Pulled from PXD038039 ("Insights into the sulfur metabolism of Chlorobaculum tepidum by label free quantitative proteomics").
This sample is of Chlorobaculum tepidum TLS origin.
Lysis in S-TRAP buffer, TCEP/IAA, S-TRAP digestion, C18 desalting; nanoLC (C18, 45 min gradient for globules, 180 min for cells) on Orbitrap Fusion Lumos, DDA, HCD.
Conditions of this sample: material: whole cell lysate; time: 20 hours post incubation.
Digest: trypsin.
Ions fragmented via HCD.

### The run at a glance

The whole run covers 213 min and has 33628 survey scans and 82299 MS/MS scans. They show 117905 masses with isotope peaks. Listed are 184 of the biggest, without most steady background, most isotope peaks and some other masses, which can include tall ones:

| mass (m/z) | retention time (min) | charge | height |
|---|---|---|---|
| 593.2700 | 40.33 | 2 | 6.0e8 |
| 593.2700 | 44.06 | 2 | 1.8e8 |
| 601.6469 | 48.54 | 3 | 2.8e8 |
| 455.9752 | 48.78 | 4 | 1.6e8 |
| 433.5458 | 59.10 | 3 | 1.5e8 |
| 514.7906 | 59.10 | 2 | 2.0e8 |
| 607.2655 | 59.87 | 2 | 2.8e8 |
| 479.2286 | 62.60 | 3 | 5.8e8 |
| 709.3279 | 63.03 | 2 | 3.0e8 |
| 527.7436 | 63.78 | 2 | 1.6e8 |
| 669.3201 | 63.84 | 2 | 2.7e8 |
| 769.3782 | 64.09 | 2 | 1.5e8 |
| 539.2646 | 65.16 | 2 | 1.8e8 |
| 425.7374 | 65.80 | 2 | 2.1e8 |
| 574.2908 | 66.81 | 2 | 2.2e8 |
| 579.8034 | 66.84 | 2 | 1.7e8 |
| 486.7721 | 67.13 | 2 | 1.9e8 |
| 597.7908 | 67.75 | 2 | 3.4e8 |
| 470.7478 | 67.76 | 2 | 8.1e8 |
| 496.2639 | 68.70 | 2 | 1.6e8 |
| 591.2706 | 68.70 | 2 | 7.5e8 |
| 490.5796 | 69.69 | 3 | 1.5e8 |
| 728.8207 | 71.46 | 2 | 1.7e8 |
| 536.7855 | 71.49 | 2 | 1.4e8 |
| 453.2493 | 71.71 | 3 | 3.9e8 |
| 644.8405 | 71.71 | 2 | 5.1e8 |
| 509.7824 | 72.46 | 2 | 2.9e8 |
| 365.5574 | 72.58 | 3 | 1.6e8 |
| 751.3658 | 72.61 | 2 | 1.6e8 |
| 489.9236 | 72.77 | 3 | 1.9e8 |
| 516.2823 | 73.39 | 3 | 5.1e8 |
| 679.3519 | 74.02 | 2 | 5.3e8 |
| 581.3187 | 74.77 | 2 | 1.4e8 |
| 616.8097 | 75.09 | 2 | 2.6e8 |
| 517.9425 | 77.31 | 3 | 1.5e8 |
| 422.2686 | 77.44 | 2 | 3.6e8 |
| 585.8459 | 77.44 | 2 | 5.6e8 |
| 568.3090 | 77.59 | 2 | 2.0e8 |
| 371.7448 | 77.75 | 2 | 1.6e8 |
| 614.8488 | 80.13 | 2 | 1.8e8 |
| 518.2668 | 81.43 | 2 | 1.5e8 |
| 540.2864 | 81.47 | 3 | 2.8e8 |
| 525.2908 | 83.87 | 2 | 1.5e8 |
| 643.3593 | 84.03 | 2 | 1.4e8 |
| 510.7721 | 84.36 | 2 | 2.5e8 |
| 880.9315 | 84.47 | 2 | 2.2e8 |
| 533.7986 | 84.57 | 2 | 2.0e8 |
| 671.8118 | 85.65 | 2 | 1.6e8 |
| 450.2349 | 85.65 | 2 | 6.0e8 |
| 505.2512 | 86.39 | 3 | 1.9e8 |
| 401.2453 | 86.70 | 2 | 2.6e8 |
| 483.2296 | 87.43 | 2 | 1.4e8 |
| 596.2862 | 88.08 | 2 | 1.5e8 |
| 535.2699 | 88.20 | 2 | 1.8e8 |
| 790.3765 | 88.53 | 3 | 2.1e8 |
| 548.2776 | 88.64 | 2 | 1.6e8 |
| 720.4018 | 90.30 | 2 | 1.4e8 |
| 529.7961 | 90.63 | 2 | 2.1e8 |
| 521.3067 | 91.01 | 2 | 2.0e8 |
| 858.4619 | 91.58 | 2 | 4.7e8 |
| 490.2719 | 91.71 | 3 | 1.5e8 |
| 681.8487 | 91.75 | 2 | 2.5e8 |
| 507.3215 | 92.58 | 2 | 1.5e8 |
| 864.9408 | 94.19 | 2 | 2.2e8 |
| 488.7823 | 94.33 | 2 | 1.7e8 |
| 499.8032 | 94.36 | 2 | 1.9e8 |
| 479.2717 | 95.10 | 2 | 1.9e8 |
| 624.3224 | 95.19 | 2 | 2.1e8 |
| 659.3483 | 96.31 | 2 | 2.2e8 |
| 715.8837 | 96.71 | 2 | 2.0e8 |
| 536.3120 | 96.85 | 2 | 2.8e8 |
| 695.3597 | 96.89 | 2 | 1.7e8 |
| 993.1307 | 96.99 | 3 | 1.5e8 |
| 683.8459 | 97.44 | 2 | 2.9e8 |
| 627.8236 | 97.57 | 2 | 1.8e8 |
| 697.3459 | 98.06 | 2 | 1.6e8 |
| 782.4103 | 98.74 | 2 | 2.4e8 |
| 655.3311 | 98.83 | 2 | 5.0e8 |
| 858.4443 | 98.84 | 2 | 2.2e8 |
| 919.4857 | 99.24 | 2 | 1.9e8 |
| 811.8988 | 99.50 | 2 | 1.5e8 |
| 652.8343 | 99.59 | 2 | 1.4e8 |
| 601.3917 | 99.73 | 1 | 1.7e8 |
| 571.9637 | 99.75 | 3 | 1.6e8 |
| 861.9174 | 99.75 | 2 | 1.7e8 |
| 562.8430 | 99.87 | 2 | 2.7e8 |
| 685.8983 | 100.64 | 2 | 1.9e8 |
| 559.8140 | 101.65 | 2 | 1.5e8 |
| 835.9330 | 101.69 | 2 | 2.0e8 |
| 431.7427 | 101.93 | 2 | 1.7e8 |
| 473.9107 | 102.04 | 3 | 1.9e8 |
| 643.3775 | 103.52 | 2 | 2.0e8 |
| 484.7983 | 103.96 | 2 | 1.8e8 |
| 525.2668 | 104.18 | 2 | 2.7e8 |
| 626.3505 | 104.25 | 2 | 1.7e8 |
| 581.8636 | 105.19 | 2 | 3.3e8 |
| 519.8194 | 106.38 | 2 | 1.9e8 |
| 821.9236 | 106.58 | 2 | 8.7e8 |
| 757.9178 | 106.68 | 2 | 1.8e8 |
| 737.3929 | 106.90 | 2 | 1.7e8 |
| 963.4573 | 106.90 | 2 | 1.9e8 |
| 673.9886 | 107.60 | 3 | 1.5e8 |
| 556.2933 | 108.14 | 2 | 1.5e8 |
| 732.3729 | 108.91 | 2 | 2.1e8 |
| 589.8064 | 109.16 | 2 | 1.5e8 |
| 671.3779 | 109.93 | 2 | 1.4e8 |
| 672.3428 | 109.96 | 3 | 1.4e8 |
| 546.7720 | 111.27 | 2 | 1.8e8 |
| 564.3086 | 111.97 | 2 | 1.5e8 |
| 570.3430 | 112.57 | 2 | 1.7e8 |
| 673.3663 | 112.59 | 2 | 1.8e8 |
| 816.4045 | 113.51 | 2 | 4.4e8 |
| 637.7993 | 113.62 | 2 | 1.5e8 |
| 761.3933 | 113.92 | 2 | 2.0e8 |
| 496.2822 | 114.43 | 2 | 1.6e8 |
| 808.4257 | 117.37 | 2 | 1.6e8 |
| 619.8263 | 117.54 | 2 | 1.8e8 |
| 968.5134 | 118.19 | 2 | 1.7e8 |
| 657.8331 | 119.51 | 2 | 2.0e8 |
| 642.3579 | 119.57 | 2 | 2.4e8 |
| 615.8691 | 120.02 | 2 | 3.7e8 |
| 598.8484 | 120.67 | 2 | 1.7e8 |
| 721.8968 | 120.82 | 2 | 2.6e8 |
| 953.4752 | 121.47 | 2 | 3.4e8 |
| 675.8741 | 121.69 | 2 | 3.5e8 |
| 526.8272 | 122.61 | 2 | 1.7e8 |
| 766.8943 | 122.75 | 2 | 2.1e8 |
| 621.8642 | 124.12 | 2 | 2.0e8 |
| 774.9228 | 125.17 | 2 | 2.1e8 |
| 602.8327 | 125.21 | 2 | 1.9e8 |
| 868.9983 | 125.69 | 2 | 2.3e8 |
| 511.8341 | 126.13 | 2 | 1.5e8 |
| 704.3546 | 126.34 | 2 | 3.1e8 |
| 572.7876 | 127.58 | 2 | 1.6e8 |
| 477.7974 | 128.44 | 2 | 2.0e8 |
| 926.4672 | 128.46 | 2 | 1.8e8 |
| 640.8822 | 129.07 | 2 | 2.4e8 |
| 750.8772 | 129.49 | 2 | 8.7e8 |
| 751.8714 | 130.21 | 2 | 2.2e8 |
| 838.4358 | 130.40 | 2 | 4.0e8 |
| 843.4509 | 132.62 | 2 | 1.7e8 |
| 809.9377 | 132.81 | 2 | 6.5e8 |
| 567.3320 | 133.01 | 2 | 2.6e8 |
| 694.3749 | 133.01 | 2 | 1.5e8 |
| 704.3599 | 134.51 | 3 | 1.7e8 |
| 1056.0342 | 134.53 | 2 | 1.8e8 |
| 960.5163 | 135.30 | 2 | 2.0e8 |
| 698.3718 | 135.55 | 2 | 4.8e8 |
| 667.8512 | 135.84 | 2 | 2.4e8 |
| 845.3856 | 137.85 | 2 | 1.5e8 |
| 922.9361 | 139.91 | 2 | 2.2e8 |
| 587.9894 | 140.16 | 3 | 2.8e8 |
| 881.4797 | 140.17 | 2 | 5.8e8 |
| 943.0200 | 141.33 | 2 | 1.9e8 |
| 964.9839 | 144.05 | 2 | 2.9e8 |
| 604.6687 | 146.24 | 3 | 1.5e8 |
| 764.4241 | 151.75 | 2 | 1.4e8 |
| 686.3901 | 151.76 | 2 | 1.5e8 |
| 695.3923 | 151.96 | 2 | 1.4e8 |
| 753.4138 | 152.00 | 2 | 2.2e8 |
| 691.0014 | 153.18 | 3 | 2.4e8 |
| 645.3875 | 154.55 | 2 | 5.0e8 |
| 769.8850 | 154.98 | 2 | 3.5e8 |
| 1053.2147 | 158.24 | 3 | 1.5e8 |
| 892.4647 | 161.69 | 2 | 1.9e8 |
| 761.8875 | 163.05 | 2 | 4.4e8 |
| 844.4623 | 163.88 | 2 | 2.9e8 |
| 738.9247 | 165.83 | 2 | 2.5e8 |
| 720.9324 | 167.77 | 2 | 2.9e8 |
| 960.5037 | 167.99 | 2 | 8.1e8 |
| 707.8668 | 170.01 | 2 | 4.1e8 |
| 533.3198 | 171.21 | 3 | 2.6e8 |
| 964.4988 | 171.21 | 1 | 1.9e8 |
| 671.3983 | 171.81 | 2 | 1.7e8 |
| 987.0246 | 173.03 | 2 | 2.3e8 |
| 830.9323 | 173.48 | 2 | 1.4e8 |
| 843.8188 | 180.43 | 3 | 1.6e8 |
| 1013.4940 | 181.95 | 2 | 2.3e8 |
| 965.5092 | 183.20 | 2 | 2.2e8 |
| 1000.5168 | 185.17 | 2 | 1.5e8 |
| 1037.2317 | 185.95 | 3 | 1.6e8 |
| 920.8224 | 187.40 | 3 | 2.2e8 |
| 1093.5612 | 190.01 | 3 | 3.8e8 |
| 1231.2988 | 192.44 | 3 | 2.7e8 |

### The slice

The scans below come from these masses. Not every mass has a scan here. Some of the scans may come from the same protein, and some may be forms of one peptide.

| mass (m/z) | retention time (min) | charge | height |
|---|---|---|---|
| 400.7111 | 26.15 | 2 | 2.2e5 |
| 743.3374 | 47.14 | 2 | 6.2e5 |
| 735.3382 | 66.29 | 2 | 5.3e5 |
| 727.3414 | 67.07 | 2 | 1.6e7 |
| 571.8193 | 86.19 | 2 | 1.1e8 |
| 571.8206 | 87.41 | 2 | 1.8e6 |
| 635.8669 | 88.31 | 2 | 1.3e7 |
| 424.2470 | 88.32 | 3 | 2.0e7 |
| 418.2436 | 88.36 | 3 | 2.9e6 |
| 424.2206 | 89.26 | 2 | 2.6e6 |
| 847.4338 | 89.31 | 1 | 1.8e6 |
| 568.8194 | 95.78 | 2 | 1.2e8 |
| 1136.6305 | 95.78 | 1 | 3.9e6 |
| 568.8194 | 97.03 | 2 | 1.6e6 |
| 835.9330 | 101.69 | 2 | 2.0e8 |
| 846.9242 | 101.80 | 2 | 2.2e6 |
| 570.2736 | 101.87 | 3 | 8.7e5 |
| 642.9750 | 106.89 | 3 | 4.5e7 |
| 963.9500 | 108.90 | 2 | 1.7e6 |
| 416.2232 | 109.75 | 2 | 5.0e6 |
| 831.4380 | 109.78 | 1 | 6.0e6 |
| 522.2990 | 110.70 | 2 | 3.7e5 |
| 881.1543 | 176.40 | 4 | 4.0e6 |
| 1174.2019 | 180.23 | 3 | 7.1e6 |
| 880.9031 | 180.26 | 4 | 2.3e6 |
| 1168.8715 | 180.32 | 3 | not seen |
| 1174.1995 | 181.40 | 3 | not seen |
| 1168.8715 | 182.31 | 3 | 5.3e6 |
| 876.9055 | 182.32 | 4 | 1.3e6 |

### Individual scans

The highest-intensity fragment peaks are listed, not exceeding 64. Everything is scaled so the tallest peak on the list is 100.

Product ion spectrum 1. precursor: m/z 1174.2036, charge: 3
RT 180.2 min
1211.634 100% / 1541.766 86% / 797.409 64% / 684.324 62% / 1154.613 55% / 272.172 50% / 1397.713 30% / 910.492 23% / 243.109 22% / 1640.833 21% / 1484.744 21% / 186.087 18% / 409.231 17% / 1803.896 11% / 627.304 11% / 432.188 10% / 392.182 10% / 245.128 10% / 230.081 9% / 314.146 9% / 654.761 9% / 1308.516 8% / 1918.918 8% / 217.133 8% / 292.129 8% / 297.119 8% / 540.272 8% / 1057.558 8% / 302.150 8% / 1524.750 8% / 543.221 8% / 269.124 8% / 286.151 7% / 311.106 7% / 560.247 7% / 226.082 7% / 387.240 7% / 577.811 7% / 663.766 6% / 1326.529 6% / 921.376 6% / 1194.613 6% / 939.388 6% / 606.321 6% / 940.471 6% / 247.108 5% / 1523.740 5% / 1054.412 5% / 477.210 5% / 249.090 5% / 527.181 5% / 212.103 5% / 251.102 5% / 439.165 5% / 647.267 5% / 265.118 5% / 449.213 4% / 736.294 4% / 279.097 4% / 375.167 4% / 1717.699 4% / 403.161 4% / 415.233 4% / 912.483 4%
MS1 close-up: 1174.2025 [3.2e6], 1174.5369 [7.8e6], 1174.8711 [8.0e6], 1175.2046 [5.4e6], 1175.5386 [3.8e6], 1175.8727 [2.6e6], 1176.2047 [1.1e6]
Assignment: GQGAYM[Oxidation]TDVDGNTYLDYVGSWGPFILGSMHPR
Reliability: near certain
Annotation:
y(11)	1211.634
y(14)	1541.766
y(7)	797.409
y(6)	684.324
y(10)	1154.613
y(2)	272.172
y(12)	1397.713
y(8)	910.492
b(3)	243.109
y(15)	1640.833
y(13)	1484.744
b(2)	186.087
y(3)	409.231
y(16)	1803.896
y(5)	627.304
int(YLD)	392.182
int(PF)	245.128
b(4)	314.146
b(13)-H2O	1308.516
y(17)	1918.918
int(PF-CO)	217.133
int(GAY)	292.129
b(4)-NH3	297.119
y(4)	540.272
y(9)	1057.558
int(GPF)	302.150
y(14)-NH3	1524.750
a(4)	286.151
int(YM[Oxidation])	311.106
b(6)-CH4SO	560.247
b(3)-NH3	226.082
y(10)(2+)	577.811
b(13)	1326.529
b(9)-H2O	921.376
y(11)-NH3	1194.613
b(9)	939.388
y(11)(2+)	606.321
int(TY-H2O)	247.108
b(10)	1054.412
b(5)	477.210
int(M[Oxidation]T)	249.090
int(YM[Oxidation]TD)	527.181
int(DY-CO)	251.102
int(GAYM[Oxidation])	439.165
int(TY)	265.118
a(5)	449.213
int(DY)	279.097
b(16)	1717.699
int(GPFI)	415.233

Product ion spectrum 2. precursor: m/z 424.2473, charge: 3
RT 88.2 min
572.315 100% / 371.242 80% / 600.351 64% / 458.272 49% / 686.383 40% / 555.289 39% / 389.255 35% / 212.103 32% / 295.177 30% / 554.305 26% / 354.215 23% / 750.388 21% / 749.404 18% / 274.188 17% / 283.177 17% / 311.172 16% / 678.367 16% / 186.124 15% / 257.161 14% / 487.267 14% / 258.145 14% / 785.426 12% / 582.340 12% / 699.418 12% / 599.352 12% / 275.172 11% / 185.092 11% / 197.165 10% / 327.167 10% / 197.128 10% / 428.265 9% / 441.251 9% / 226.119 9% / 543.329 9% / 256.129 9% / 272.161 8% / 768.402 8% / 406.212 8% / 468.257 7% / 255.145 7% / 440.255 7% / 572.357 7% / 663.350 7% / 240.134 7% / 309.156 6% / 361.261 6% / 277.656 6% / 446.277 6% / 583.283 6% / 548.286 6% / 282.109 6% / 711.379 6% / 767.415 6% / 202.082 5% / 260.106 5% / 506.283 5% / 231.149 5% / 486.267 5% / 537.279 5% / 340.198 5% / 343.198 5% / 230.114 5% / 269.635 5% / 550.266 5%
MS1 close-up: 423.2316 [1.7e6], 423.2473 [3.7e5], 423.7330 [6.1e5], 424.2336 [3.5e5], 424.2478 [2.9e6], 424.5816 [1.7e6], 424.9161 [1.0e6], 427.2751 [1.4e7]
Assignment: KFIPGGVNSPVR
Reliability: near certain
Annotation:
y(5)	572.315
y(3)	371.242
b(6)	600.351
y(4)	458.272
y(5)-NH3	555.289
b(3)	389.255
int(PGG)	212.103
y(5)-H2O	554.305
y(3)-NH3	354.215
y(2)	274.188
int(PGGV)	311.172
y(3)(2+)	186.124
y(2)-NH3	257.161
y(8)	785.426
b(6)-H2O	582.340
b(7)	699.418
int(SP)	185.092
int(PV)	197.128
y(4)-NH3	441.251
b(5)	543.329
y(8)-NH3	768.402
a(6)	572.357
a(3)	361.261
y(5)-H2O(2+)	277.656
y(7)-NH3	711.379
y(8)-H2O	767.415
int(NS)	202.082

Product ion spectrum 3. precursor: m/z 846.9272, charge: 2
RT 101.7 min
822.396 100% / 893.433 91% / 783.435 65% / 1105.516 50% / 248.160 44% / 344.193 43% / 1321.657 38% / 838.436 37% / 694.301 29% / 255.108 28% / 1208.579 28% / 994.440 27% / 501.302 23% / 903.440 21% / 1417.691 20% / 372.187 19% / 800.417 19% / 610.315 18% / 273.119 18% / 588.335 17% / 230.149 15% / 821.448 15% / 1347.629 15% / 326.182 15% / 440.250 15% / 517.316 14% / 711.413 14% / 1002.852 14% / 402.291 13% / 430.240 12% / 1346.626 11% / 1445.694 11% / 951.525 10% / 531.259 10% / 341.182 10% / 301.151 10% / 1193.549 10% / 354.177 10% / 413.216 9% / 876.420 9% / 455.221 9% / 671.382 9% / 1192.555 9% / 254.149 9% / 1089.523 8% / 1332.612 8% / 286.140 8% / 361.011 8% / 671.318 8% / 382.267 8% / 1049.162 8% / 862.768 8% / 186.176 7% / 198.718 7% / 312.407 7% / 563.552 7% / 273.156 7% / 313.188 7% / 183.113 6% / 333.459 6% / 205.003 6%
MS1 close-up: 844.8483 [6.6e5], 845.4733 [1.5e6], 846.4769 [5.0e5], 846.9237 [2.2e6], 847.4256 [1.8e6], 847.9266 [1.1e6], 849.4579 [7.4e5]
Assignment: AGSGVLTLGDPDSPGVTK with a sodium ion in place of a proton (+21.982 Da) (unlocalised)
Reliability: very likely
Annotation:
b(10)	893.433
b(12)	1105.516
y(2)	248.160
a(5)	344.193
y(13)	1321.657
b(4)-H2O	255.108
y(12)	1208.579
y(10)	994.440
y(5)	501.302
a(16)	1417.691
b(5)	372.187
y(8)	800.417
b(4)	273.119
y(6)	588.335
y(2)-H2O	230.149
b(15)+i	1347.629
b(15)	1346.626
b(16)	1445.694
int(SPGV)	341.182
int(GSGV)	301.151
b(13)+i	1193.549
b(5)-H2O	354.177
b(13)	1192.555
int(PGV)	254.149
y(11)-H2O	1089.523

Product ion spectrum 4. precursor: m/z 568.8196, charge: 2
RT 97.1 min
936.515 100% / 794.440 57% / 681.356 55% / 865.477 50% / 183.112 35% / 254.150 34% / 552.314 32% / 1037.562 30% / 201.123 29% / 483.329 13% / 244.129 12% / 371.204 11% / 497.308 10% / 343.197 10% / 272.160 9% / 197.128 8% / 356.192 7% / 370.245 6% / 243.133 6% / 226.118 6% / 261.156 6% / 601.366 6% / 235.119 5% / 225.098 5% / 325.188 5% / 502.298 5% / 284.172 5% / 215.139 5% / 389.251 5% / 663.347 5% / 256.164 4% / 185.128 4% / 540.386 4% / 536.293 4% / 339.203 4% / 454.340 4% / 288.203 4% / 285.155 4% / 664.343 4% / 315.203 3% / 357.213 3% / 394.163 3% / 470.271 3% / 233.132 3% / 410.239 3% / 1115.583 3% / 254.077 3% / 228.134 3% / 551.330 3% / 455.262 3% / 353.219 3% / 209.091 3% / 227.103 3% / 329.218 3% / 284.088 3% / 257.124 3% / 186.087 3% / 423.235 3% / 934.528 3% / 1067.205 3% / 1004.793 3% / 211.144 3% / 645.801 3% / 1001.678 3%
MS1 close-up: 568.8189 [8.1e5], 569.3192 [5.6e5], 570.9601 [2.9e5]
Assignment: VTAAIEYTLR
Reliability: near certain
Annotation:
y(8)	936.515
y(6)	794.440
y(5)	681.356
y(7)	865.477
b(2)-H2O	183.112
b(3)-H2O	254.150
y(4)	552.314
y(9)	1037.562
b(2)	201.123
int(TAA)	244.129
b(4)	343.197
b(3)	272.160
int(TL-H2O)	197.128
int(IE)	243.133
int(TAA-H2O)	226.118
b(4)-H2O	325.188
int(TL)	215.139
y(3)	389.251
y(5)-H2O	663.347
int(AAI)	256.164
int(AI)	185.128
y(2)	288.203
a(4)	315.203
int(TAAI)	357.213
int(EYT)	394.163

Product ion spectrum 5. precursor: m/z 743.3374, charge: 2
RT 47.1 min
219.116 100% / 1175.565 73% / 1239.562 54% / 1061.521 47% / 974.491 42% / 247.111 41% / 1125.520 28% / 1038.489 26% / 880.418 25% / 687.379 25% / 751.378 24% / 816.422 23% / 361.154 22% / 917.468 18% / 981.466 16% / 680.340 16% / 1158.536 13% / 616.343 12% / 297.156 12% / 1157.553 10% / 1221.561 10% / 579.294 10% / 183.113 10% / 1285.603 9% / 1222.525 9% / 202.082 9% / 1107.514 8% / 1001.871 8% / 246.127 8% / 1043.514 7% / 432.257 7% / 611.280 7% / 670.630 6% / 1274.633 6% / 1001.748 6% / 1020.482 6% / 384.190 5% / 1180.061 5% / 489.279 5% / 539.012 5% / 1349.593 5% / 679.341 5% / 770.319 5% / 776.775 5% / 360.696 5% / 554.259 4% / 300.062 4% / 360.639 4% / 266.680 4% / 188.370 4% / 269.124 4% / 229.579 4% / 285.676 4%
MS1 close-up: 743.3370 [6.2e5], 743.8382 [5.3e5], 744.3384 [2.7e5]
Assignment: M[Oxidation]VNSGTEATM[Oxidation]SAVR
Reliability: near certain
Annotation:
a(2)	219.116
y(12)-CH4SO	1175.565
y(12)	1239.562
y(11)-CH4SO	1061.521
y(10)-CH4SO	974.491
b(2)	247.111
y(11)	1125.520
y(10)	1038.489
y(8)	880.418
y(7)-CH4SO	687.379
y(7)	751.378
y(8)-CH4SO	816.422
b(3)	361.154
y(9)-CH4SO	917.468
y(9)	981.466
y(6)	680.340
y(6)-CH4SO	616.343
b(3)-CH4SO	297.156
y(12)-H2O	1221.561
y(5)	579.294
b(2)-CH4SO	183.113
int(NS)	202.082
y(11)-H2O	1107.514
y(4)	432.257
y(12)-H2O(2+)	611.280
y(13)-CH4SO	1274.633
y(10)-H2O	1020.482
b(4)-CH4SO	384.190
y(11)-H2O(2+)	554.259

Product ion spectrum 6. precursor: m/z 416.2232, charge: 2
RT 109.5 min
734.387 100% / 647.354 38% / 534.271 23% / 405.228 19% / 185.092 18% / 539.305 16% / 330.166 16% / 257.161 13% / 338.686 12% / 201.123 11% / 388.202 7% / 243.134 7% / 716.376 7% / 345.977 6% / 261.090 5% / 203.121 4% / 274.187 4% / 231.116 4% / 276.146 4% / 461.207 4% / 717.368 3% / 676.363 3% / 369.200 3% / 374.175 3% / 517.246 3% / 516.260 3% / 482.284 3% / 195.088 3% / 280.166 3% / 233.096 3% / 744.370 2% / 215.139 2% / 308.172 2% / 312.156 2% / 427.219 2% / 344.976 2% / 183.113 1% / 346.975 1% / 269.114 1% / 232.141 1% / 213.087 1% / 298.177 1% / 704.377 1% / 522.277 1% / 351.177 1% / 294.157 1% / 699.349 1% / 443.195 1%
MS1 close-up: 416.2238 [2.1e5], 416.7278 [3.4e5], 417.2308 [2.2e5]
Assignment: PSLEMVR
Reliability: near certain
Annotation:
y(6)	734.387
y(5)	647.354
y(4)	534.271
y(3)	405.228
b(2)	185.092
int(SLE)	330.166
y(2)-NH3	257.161
int(SL)	201.123
y(3)-NH3	388.202
int(LE)	243.134
y(6)-H2O	716.376
int(EM)	261.090
int(MV-CO)	203.121
y(2)	274.187
int(MV)	231.116
int(SLEM)	461.207
int(LEM)	374.175
y(4)-NH3	517.246
y(4)-H2O	516.260
b(3)-H2O	280.166
int(EM-CO)	233.096
int(LE-CO)	215.139
int(SLE-H2O)	312.156
b(4)	427.219
int(SL-H2O)	183.113
b(3)	298.177

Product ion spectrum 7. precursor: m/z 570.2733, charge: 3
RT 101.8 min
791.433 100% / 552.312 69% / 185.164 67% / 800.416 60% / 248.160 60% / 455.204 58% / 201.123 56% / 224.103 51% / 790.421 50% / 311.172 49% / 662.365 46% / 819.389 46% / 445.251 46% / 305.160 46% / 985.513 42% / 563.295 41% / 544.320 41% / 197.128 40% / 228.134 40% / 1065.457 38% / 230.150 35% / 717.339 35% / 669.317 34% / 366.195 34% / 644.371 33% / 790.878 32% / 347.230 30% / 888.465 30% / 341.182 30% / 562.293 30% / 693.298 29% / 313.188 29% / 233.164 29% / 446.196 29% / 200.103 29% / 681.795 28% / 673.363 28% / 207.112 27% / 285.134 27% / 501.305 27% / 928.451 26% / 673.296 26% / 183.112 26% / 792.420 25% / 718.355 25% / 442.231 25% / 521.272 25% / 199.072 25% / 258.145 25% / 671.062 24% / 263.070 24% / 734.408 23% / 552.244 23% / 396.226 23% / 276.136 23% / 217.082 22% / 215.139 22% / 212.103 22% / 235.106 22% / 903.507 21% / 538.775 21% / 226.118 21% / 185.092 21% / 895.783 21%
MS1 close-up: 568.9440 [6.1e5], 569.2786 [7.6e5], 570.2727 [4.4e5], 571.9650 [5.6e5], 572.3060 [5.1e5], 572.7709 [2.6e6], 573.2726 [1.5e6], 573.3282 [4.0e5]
Assignment: AGSGVLTLGDPDSPGVTK, carrying a calcium ion in place of two protons (+37.947 Da) at an undetermined site
Reliability: toss-up
Annotation:
y(8)	800.416
y(2)	248.160
y(17)(2+)	819.389
y(2)-H2O	230.150
y(13)(2+)	669.317
y(16)(2+)	790.878
y(3)	347.230
y(5)	501.305

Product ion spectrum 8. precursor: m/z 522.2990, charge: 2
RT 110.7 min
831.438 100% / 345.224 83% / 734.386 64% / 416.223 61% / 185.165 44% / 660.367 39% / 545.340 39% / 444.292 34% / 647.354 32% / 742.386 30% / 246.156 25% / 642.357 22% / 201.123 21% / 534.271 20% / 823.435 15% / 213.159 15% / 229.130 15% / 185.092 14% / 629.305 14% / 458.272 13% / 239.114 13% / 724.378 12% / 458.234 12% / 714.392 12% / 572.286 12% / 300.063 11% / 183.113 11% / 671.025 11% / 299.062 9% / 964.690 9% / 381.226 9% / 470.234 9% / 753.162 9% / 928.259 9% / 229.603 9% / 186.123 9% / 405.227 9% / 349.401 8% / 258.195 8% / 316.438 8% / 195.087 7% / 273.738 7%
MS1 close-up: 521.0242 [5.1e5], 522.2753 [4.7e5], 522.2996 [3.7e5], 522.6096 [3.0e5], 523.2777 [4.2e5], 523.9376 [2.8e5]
Against scan 6, this peptide measures about 212.15 Da heavier. The peaks in common include scan 6's y(3), y(4), y(5) and y(6).
Assignment: IVPSLEMVR
Reliability: near certain
Annotation:
y(7)	831.438
y(6)	734.386
y(7)(2+)	416.223
a(2)	185.165
y(5)	647.354
y(4)	534.271
b(2)	213.159
y(3)	405.227
Likely interfering peptide: GLTHYGLYDTVVAR, charge 3, m/z 522.28; its peaks: y(2) 246.156, y(3) 345.224, y(4) 444.292, y(5) 545.340, b(5) 572.286, b(6) 629.305, y(6) 660.367, b(7) 742.386, y(7) 823.435

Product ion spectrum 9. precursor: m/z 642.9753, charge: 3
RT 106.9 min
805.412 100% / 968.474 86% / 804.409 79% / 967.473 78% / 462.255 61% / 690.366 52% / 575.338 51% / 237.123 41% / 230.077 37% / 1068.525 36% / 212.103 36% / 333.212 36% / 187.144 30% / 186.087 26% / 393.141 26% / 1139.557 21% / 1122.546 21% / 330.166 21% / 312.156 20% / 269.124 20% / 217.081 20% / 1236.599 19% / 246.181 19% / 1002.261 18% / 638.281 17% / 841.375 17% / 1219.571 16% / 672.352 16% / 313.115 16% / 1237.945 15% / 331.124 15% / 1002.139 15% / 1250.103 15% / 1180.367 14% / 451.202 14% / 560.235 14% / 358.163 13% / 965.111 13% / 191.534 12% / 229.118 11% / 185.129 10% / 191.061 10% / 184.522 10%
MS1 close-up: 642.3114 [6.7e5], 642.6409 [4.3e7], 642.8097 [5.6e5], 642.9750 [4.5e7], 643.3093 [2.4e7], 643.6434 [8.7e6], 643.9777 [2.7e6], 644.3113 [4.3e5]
Assignment: GTANDTLNATYNDIESVK with an M+1 precursor
Reliability: near certain
Annotation:
y(7)+i	805.412
y(8)+i	968.474
y(7)	804.409
y(8)	967.473
y(4)	462.255
y(6)	690.366
y(5)	575.338
int(ND)	230.077
y(9)	1068.525
b(3)-H2O	212.103
y(3)	333.212
int(AN)	186.087
int(YND)	393.141
y(10)	1139.557
int(DTL)	330.166
int(DTL-H2O)	312.156
int(DT)	217.081
y(2)	246.181
b(9)-NH3	841.375
y(6)-H2O	672.352
int(NDT-H2O)	313.115
int(NDT)	331.124
b(6)	560.235
int(DIE)	358.163
int(DI)	229.118

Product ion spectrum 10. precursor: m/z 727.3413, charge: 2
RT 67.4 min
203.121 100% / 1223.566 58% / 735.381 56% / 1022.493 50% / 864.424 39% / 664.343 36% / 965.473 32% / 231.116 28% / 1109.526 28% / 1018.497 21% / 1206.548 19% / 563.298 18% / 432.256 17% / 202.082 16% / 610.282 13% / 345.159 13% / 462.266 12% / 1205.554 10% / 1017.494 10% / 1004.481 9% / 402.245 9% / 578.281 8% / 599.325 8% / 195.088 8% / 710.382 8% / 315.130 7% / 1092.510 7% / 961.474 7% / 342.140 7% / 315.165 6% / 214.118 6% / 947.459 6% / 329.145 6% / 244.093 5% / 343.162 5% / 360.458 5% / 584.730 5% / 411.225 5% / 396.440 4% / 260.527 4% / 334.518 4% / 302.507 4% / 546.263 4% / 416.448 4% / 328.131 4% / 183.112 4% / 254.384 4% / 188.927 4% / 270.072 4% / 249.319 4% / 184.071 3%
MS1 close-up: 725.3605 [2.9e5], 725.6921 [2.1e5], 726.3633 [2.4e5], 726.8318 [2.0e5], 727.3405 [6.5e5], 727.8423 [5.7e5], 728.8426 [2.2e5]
Assignment: MVNSGTEATMSAVR
Reliability: near certain
Annotation:
a(2)	203.121
y(12)	1223.566
y(7)	735.381
y(10)	1022.493
y(8)	864.424
y(6)	664.343
y(9)	965.473
b(2)	231.116
y(11)	1109.526
y(12)-NH3	1206.548
y(5)	563.298
y(4)	432.256
int(NS)	202.082
b(3)	345.159
y(12)-H2O	1205.554
y(10)-H2O	1004.481
int(VN)	214.118
y(9)-H2O	947.459
b(3)-NH3	328.131
int(NS-H2O)	184.071

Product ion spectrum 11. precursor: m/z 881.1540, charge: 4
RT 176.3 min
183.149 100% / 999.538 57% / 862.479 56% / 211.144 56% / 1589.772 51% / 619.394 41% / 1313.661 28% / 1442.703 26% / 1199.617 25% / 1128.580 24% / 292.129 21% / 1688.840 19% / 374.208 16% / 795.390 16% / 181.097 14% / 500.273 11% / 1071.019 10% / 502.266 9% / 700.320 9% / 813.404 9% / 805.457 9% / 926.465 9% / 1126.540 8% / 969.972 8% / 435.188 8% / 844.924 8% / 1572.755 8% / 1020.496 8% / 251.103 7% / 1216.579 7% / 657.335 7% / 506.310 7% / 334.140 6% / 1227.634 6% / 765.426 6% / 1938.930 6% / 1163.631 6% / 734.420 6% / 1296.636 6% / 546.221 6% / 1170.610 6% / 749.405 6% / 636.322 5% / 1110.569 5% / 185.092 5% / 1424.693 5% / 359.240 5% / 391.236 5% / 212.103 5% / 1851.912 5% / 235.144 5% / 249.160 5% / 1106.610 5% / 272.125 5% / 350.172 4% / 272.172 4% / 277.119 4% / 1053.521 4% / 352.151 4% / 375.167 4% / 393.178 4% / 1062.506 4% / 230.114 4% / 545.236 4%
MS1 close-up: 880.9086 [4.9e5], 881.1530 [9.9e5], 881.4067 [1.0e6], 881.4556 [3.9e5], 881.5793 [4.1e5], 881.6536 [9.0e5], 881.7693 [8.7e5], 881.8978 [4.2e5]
Assignment: GQGAYMTDVDGNTYLDYVGSWGPFILGSM[Oxidation]HPR with an M+1 precursor
Reliability: toss-up
Annotation:
y(7)-H2O	795.390
y(6)	700.320
y(7)	813.404
y(11)	1227.634
y(11)-CH4SO	1163.631
y(10)	1170.610
y(7)-CH4SO	749.405
y(6)-CH4SO	636.322
y(10)-CH4SO	1106.610
y(2)	272.172

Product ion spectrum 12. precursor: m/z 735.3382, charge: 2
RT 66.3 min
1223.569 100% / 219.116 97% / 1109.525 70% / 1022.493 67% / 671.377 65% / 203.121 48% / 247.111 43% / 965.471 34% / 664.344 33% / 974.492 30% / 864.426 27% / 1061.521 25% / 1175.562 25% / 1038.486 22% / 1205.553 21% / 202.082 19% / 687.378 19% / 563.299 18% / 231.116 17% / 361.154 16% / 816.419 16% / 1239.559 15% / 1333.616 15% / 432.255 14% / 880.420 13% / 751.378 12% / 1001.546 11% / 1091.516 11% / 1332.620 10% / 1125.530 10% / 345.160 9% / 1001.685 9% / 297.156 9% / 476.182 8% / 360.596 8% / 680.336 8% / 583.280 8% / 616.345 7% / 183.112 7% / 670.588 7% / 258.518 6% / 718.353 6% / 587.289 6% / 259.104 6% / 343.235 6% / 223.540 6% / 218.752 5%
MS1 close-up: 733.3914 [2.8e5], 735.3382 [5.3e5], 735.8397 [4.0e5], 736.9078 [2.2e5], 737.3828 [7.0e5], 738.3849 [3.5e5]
Compared with scan 5, this peptide measures about 16.00 Da lighter. Recurring here: that scan's b(2), b(3) and y(4). Moved by the same mass: scan 5's y(5) to 563.299, y(6) to 664.344, y(8) to 864.426, y(9) to 965.471, y(10) to 1022.493.
Assignment: M[Oxidation]VNSGTEATMSAVR
Reliability: near certain
Annotation:
y(12)	1223.569
a(2)	219.116
y(11)	1109.525
y(10)	1022.493
b(2)	247.111
y(9)	965.471
y(6)	664.344
y(8)	864.426
y(12)-H2O	1205.553
int(NS)	202.082
y(5)	563.299
b(3)	361.154
y(4)	432.255
y(11)-H2O	1091.516
b(3)-CH4SO	297.156
b(2)-CH4SO	183.112
y(7)-NH3	718.353
int(NSG)	259.104

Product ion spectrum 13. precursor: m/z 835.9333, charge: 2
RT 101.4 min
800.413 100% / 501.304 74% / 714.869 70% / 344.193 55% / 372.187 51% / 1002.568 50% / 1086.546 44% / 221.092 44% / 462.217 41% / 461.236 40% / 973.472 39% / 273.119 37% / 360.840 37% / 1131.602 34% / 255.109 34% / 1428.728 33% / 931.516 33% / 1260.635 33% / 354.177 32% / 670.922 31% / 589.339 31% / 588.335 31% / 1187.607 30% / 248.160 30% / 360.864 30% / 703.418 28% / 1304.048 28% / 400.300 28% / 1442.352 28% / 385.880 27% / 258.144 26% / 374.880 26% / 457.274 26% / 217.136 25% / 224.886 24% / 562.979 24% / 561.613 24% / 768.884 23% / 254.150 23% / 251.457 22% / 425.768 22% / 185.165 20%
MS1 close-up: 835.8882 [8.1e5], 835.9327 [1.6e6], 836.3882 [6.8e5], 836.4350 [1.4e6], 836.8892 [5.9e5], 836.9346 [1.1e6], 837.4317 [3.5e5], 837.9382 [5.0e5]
Relative to scan 3, this peptide measures about 21.99 Da lighter. The peaks in common include scan 3's b(4), b(5), y(2), y(5), y(6) and y(8).
Assignment: AGSGVLTLGDPDSPGVTK
Reliability: very likely
Annotation:
y(8)	800.413
y(5)	501.304
a(5)	344.193
b(5)	372.187
b(4)	273.119
b(4)-H2O	255.109
b(5)-H2O	354.177
y(6)	588.335
y(2)	248.160
int(GVT)	258.144
int(PGV)	254.150

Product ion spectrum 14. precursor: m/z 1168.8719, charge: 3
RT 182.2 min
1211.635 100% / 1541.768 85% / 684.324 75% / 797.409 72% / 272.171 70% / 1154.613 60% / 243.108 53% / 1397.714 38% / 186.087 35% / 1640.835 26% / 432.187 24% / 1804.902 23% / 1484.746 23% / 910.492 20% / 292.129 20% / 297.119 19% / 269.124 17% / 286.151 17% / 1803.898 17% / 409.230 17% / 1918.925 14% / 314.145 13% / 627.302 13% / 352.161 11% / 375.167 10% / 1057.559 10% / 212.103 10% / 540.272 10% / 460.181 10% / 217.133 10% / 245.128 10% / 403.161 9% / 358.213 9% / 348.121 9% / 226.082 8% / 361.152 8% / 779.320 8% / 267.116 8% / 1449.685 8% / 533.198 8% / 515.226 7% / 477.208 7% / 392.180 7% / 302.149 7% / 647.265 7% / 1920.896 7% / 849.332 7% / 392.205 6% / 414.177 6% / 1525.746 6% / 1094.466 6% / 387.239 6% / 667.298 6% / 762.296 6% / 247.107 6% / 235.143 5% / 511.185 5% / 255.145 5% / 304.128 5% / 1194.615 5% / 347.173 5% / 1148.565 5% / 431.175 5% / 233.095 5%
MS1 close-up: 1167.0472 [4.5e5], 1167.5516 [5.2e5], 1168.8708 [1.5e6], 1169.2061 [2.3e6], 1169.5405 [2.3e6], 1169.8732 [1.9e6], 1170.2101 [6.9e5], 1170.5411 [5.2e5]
Relative to scan 1, this peptide measures about 16.00 Da lighter. Shared peaks include that scan's y(10), y(11), y(12), y(13), y(14), y(15), y(16) and y(17).
Assignment: GQGAYMTDVDGNTYLDYVGSWGPFILGSMHPR
Reliability: near certain
Annotation:
y(11)	1211.635
y(14)	1541.768
y(6)	684.324
y(7)	797.409
y(2)	272.171
y(10)	1154.613
b(3)	243.108
y(12)	1397.714
b(2)	186.087
y(15)	1640.835
y(16)+i	1804.902
y(13)	1484.746
y(8)	910.492
int(GAY)	292.129
b(4)-NH3	297.119
a(4)	286.151
y(16)	1803.898
y(3)	409.230
y(17)	1918.925
b(4)	314.145
y(5)	627.302
y(9)	1057.559
y(4)	540.272
b(5)-NH3	460.181
int(PF-CO)	217.133
int(PF)	245.128
int(PFI)	358.213
int(MTD)	348.121
b(3)-NH3	226.082
b(5)	477.208
int(YLD)	392.180
int(GPF)	302.149
y(3)-NH3	392.205
y(6)-NH3	667.298
int(YMTD)	511.185
y(2)-NH3	255.145
y(11)-NH3	1194.615
y(20)(2+)	1148.565
int(TDVD)	431.175
int(MT)	233.095

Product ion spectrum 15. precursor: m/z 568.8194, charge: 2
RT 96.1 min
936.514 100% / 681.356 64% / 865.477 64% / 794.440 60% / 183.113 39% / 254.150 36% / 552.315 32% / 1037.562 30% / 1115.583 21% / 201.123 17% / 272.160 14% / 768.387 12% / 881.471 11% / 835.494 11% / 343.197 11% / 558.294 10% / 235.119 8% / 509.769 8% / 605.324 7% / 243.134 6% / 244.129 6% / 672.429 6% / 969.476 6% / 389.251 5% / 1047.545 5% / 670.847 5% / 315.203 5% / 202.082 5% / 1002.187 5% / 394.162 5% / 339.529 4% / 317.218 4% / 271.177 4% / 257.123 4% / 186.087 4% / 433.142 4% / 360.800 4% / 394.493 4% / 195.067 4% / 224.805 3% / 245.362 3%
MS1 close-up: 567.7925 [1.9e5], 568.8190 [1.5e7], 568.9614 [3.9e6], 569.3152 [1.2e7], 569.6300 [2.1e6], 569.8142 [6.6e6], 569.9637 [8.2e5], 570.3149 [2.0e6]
The same precursor as scan 4. The peaks in common include that scan's b(4), y(3), y(4), y(5), y(6), y(7), y(8) and y(9).
Assignment: VTAAIEYTLR
Reliability: near certain
Annotation:
y(8)	936.514
y(5)	681.356
y(7)	865.477
y(6)	794.440
b(2)-H2O	183.113
b(3)-H2O	254.150
y(4)	552.315
y(9)	1037.562
b(2)	201.123
b(3)	272.160
b(4)	343.197
int(IE)	243.134
int(TAA)	244.129
y(3)	389.251
a(4)	315.203
int(EYT)	394.162
y(2)-NH3	271.177

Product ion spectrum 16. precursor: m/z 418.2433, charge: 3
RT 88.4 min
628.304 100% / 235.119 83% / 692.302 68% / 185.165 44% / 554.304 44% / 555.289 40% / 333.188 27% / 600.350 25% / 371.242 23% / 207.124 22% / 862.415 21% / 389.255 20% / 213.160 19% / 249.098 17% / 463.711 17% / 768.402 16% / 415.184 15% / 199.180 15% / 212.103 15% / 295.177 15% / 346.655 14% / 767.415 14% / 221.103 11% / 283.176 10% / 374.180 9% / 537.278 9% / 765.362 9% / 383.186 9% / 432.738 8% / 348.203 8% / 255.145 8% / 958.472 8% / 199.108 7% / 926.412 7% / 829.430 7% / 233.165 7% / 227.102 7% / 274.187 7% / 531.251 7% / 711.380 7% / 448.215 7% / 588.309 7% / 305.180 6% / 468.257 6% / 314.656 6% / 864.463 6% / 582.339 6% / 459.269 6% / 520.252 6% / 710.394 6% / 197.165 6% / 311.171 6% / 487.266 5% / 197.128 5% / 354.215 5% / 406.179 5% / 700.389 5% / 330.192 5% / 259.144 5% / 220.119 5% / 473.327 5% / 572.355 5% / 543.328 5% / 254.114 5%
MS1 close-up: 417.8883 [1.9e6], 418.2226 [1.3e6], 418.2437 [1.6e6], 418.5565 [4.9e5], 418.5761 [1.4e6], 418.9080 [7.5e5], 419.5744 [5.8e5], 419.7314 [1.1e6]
Compared with scan 2, this peptide measures about 18.01 Da lighter. The peaks in common include that scan's b(3), b(5), b(6), y(2) and y(3). Shifted by that mass: that scan's y(5) to 554.304, y(8) to 767.415.
Assignment: KFIPGGVNS[Dehydrated]PVR
Reliability: very likely
Annotation:
y(5)	554.304
b(6)	600.350
y(3)	371.242
b(3)	389.255
y(8)	767.415
y(5)-NH3	537.278
y(9)(2+)	432.738
y(2)	274.187
y(9)	864.463
b(6)-H2O	582.339
y(7)	710.394
y(3)-NH3	354.215
b(2)-NH3	259.144
a(6)	572.355
b(5)	543.328

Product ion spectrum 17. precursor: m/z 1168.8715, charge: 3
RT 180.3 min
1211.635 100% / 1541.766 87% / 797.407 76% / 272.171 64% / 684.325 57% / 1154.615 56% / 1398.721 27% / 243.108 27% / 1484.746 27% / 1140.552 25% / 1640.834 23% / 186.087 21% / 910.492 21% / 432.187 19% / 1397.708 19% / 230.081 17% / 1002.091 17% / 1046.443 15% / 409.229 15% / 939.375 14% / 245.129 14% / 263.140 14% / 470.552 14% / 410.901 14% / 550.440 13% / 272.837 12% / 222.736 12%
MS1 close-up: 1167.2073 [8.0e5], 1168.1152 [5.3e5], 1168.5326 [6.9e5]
The same precursor as scan 14, but 2 min earlier. Recurring here: that scan's y(7), y(8), y(10), y(11), y(12), y(13), y(14) and y(15).
Assignment: GQGAYMTDVDGNTYLDYVGSWGPFILGSMHPR
Reliability: very likely
Annotation:
y(11)	1211.635
y(14)	1541.766
y(7)	797.407
y(2)	272.171
y(6)	684.325
y(10)	1154.615
y(12)+i	1398.721
b(3)	243.108
y(13)	1484.746
y(15)	1640.834
b(2)	186.087
y(8)	910.492
y(12)	1397.708
y(3)	409.229
int(PF)	245.129
int(YV)	263.140

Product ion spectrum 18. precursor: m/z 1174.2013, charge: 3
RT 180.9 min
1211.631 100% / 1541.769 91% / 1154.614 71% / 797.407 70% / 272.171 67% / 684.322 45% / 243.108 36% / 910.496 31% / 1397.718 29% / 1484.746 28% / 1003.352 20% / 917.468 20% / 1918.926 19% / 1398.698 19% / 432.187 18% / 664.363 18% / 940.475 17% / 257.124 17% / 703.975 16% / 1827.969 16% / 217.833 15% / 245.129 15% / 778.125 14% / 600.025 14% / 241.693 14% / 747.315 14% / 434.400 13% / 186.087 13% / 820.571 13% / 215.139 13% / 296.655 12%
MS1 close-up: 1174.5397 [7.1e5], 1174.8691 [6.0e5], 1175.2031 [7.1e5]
The same precursor as scan 1. Shared peaks include scan 1's y(7), y(8), y(10), y(11), y(12), y(13), y(14) and y(17).
Assignment: GQGAYM[Oxidation]TDVDGNTYLDYVGSWGPFILGSMHPR
Reliability: very likely
Annotation:
y(11)	1211.631
y(14)	1541.769
y(10)	1154.614
y(7)	797.407
y(2)	272.171
y(6)	684.322
b(3)	243.108
y(8)	910.496
y(12)	1397.718
y(13)	1484.746
y(17)	1918.926
int(QGA)	257.124
int(PF)	245.129
b(2)	186.087

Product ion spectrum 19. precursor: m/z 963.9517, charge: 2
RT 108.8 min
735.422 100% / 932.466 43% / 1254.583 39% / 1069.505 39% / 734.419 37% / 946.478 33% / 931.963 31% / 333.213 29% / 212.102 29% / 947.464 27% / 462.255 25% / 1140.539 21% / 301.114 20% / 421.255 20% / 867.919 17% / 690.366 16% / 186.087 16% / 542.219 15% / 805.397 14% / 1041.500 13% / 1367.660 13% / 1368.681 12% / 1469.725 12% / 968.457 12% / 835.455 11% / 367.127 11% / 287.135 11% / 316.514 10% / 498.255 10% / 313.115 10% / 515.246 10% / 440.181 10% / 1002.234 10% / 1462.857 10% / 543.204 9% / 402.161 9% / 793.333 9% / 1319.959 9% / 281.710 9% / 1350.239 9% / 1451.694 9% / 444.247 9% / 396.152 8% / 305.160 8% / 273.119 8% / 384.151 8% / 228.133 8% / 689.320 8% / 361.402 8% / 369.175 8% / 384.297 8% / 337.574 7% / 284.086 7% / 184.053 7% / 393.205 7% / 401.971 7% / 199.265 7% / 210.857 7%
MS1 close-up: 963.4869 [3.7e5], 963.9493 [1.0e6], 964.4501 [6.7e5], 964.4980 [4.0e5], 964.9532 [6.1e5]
Assignment: GTANDTLNATYN[Deamidated]DIESVK
Reliability: near certain
Annotation:
y(11)	1254.583
y(9)	1069.505
y(3)	333.213
b(3)-H2O	212.102
y(4)	462.255
y(10)	1140.539
int(AND)	301.114
y(6)	690.366
b(6)-H2O	542.219
y(7)	805.397
y(12)	1367.660
y(8)	968.457
int(TAN)	287.135
b(6)-NH3	543.204
int(TAND)	402.161
y(13)-NH3	1451.694
y(4)-H2O	444.247

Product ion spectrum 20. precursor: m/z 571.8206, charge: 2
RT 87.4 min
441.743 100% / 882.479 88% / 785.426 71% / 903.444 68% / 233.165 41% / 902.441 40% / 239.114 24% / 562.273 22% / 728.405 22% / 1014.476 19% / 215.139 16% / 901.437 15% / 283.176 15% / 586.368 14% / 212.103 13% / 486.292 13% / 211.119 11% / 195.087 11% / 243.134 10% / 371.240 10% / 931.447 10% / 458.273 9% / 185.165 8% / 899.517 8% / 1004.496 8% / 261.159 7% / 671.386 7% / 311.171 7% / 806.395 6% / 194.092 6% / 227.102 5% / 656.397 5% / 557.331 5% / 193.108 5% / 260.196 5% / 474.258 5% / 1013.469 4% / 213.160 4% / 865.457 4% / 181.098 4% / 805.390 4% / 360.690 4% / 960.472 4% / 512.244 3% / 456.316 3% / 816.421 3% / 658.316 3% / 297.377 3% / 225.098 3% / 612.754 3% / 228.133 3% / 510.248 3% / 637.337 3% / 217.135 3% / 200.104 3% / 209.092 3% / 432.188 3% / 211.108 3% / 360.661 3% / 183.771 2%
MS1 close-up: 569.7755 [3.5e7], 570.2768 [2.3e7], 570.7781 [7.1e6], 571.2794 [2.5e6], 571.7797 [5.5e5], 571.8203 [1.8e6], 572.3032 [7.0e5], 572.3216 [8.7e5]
Against scan 2, this peptide measures about 128.09 Da lighter. Shared peaks include scan 2's y(3), y(4) and y(8). Shifted by that mass: scan 2's b(3) to 261.159 (b(2) here).
Assignment: FIPGGVNSPVR
Reliability: near certain
Annotation:
y(9)(2+)	441.743
y(9)	882.479
y(8)	785.426
a(2)	233.165
y(7)	728.405
int(PGG)	212.103
y(3)	371.240
y(4)	458.273
b(2)	261.159
y(6)	671.386
int(PGGV)	311.171
y(9)-NH3	865.457
int(PGGVNS)	512.244

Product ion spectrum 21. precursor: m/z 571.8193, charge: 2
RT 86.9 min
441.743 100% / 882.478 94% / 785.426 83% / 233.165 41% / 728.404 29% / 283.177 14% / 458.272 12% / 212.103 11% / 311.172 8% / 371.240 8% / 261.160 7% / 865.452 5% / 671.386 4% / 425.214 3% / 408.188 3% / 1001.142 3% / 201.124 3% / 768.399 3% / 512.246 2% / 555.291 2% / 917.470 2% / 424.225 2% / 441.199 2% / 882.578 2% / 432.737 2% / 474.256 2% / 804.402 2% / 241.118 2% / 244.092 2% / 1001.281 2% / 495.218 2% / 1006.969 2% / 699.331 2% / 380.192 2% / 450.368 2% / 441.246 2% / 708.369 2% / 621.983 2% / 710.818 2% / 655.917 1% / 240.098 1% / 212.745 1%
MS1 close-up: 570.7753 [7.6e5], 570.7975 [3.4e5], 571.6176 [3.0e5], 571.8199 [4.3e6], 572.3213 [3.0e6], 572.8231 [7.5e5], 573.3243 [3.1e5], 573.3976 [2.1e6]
Same precursor as scan 20. Recurring here: scan 20's b(2), y(3), y(4), y(6), y(7), y(8), y(9) and y(9)(2+).
Assignment: FIPGGVNSPVR
Reliability: near certain
Annotation:
y(9)(2+)	441.743
y(9)	882.478
y(8)	785.426
a(2)	233.165
y(7)	728.404
y(4)	458.272
int(PGG)	212.103
int(PGGV)	311.172
y(3)	371.240
b(2)	261.160
y(9)-NH3	865.452
y(6)	671.386
int(PGGVN)	425.214
y(8)-NH3	768.399
int(PGGVNS)	512.246
y(5)-NH3	555.291
y(9)-H2O(2+)	432.737
y(4)-NH3	441.246

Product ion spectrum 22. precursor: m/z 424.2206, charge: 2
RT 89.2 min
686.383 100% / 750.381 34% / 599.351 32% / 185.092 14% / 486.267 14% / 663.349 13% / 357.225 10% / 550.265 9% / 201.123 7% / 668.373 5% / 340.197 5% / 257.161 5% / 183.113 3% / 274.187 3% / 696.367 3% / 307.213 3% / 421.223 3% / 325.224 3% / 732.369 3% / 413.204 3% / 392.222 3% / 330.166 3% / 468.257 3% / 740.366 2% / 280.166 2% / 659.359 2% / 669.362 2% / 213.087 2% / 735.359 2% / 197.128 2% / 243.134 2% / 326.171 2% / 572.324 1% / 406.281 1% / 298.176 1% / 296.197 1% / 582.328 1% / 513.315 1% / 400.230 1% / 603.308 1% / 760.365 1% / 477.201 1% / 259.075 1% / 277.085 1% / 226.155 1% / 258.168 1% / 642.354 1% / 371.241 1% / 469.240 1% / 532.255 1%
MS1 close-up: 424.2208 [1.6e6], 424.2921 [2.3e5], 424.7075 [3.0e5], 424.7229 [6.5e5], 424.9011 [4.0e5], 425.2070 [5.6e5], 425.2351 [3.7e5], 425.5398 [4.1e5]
Compared with scan 6, the neutral mass is about 15.99 Da heavier. Recurring here: that scan's b(2), b(3) and y(2). Moved by the same mass: scan 6's y(3) to 421.223, y(4) to 550.265, y(5) to 663.349, y(6) to 750.381.
Assignment: PSLEM[Oxidation]VR
Reliability: near certain
Annotation:
y(6)-CH4SO	686.383
y(6)	750.381
y(5)-CH4SO	599.351
b(2)	185.092
y(4)-CH4SO	486.267
y(5)	663.349
y(3)-CH4SO	357.225
y(4)	550.265
y(2)-NH3	257.161
y(2)	274.187
y(3)	421.223
y(6)-H2O	732.369
p-CH4SO(2+)	392.222
int(SLE)	330.166
b(3)-H2O	280.166
b(3)	298.176
int(SLEM[Oxidation])	477.201
y(4)-H2O	532.255

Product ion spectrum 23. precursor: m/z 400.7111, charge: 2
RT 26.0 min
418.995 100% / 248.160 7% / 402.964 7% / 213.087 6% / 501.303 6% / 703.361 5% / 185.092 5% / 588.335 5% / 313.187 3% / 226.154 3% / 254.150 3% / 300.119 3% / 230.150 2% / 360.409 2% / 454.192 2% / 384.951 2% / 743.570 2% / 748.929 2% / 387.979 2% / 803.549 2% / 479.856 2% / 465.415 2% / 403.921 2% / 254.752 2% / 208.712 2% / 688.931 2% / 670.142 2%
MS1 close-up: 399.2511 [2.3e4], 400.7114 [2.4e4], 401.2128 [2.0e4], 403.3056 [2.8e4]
Relative to scan 13, the neutral mass is about 870.44 Da lighter. The peaks in common include scan 13's y(2), y(5) and y(6).
Assignment: PDSPGVTK
Reliability: near certain
Annotation:
y(2)	248.160
b(2)	213.087
y(5)	501.303
y(7)	703.361
a(2)	185.092
y(6)	588.335
int(PGV)	254.150
b(3)	300.119
y(2)-H2O	230.150
b(5)	454.192

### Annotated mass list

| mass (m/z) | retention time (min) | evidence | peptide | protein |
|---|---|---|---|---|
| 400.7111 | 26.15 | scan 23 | PDSPGVTK | hemL |
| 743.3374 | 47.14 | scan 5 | M[Oxidation]VNSGTEATM[Oxidation]SAVR | hemL |
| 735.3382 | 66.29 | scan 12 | M[Oxidation]VNSGTEATMSAVR | hemL |
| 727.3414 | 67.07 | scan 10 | MVNSGTEATMSAVR | hemL |
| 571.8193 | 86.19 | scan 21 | FIPGGVNSPVR | hemL |
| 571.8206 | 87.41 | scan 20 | FIPGGVNSPVR | hemL |
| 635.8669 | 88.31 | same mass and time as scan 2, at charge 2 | KFIPGGVNSPVR | hemL |
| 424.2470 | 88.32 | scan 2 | KFIPGGVNSPVR | hemL |
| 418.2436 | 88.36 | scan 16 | KFIPGGVNS[Dehydrated]PVR | hemL |
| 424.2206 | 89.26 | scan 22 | PSLEM[Oxidation]VR | hemL |
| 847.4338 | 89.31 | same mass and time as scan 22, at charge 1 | PSLEM[Oxidation]VR | hemL |
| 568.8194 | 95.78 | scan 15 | VTAAIEYTLR | hemL |
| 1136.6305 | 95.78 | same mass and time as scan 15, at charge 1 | VTAAIEYTLR | hemL |
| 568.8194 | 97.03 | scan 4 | VTAAIEYTLR | hemL |
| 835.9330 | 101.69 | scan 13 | AGSGVLTLGDPDSPGVTK | hemL |
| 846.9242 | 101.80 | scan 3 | AGSGVLTLGDPDSPGVTK and a sodium ion in place of a proton (+21.982 Da), position not fixed by the fragments | hemL |
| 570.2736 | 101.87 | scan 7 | AGSGVLTLGDPDSPGVTK + a calcium ion in place of two protons (+37.947 Da) (site open) (only a guess) | hemL, if the peptide is right |
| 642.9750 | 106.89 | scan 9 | GTANDTLNATYNDIESVK with an M+1 precursor | hemL |
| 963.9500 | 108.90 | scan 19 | GTANDTLNATYN[Deamidated]DIESVK | hemL |
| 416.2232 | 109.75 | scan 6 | PSLEMVR | hemL |
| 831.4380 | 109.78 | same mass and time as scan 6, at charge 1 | PSLEMVR | hemL |
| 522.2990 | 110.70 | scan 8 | IVPSLEMVR | hemL |
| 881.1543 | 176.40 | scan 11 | GQGAYMTDVDGNTYLDYVGSWGPFILGSM[Oxidation]HPR with an M+1 precursor (uncertain) | hemL, if the peptide is right |
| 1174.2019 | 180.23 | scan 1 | GQGAYM[Oxidation]TDVDGNTYLDYVGSWGPFILGSMHPR | hemL |
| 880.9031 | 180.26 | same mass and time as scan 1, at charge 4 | GQGAYM[Oxidation]TDVDGNTYLDYVGSWGPFILGSMHPR | hemL |
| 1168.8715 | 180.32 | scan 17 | GQGAYMTDVDGNTYLDYVGSWGPFILGSMHPR | hemL |
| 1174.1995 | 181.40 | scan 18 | GQGAYM[Oxidation]TDVDGNTYLDYVGSWGPFILGSMHPR | hemL |
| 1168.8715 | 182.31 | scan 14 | GQGAYMTDVDGNTYLDYVGSWGPFILGSMHPR | hemL |
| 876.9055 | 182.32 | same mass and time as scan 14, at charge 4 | GQGAYMTDVDGNTYLDYVGSWGPFILGSMHPR | hemL |

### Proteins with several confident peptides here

- Scans 1, 2, 3, 4, 5, 6, 8, 9, 10, 12, 13, 14, 15, 16, 17, 18, 19, 20, 21, 22 and 23: 10 peptides of Glutamate-1-semialdehyde 2,1-aminomutase (hemL, Q8KAQ7). These scans cover residues 16-27, 42-83, 106-128 and 157-192 of its 431 residues. Scans 7 and 11 may belong here too.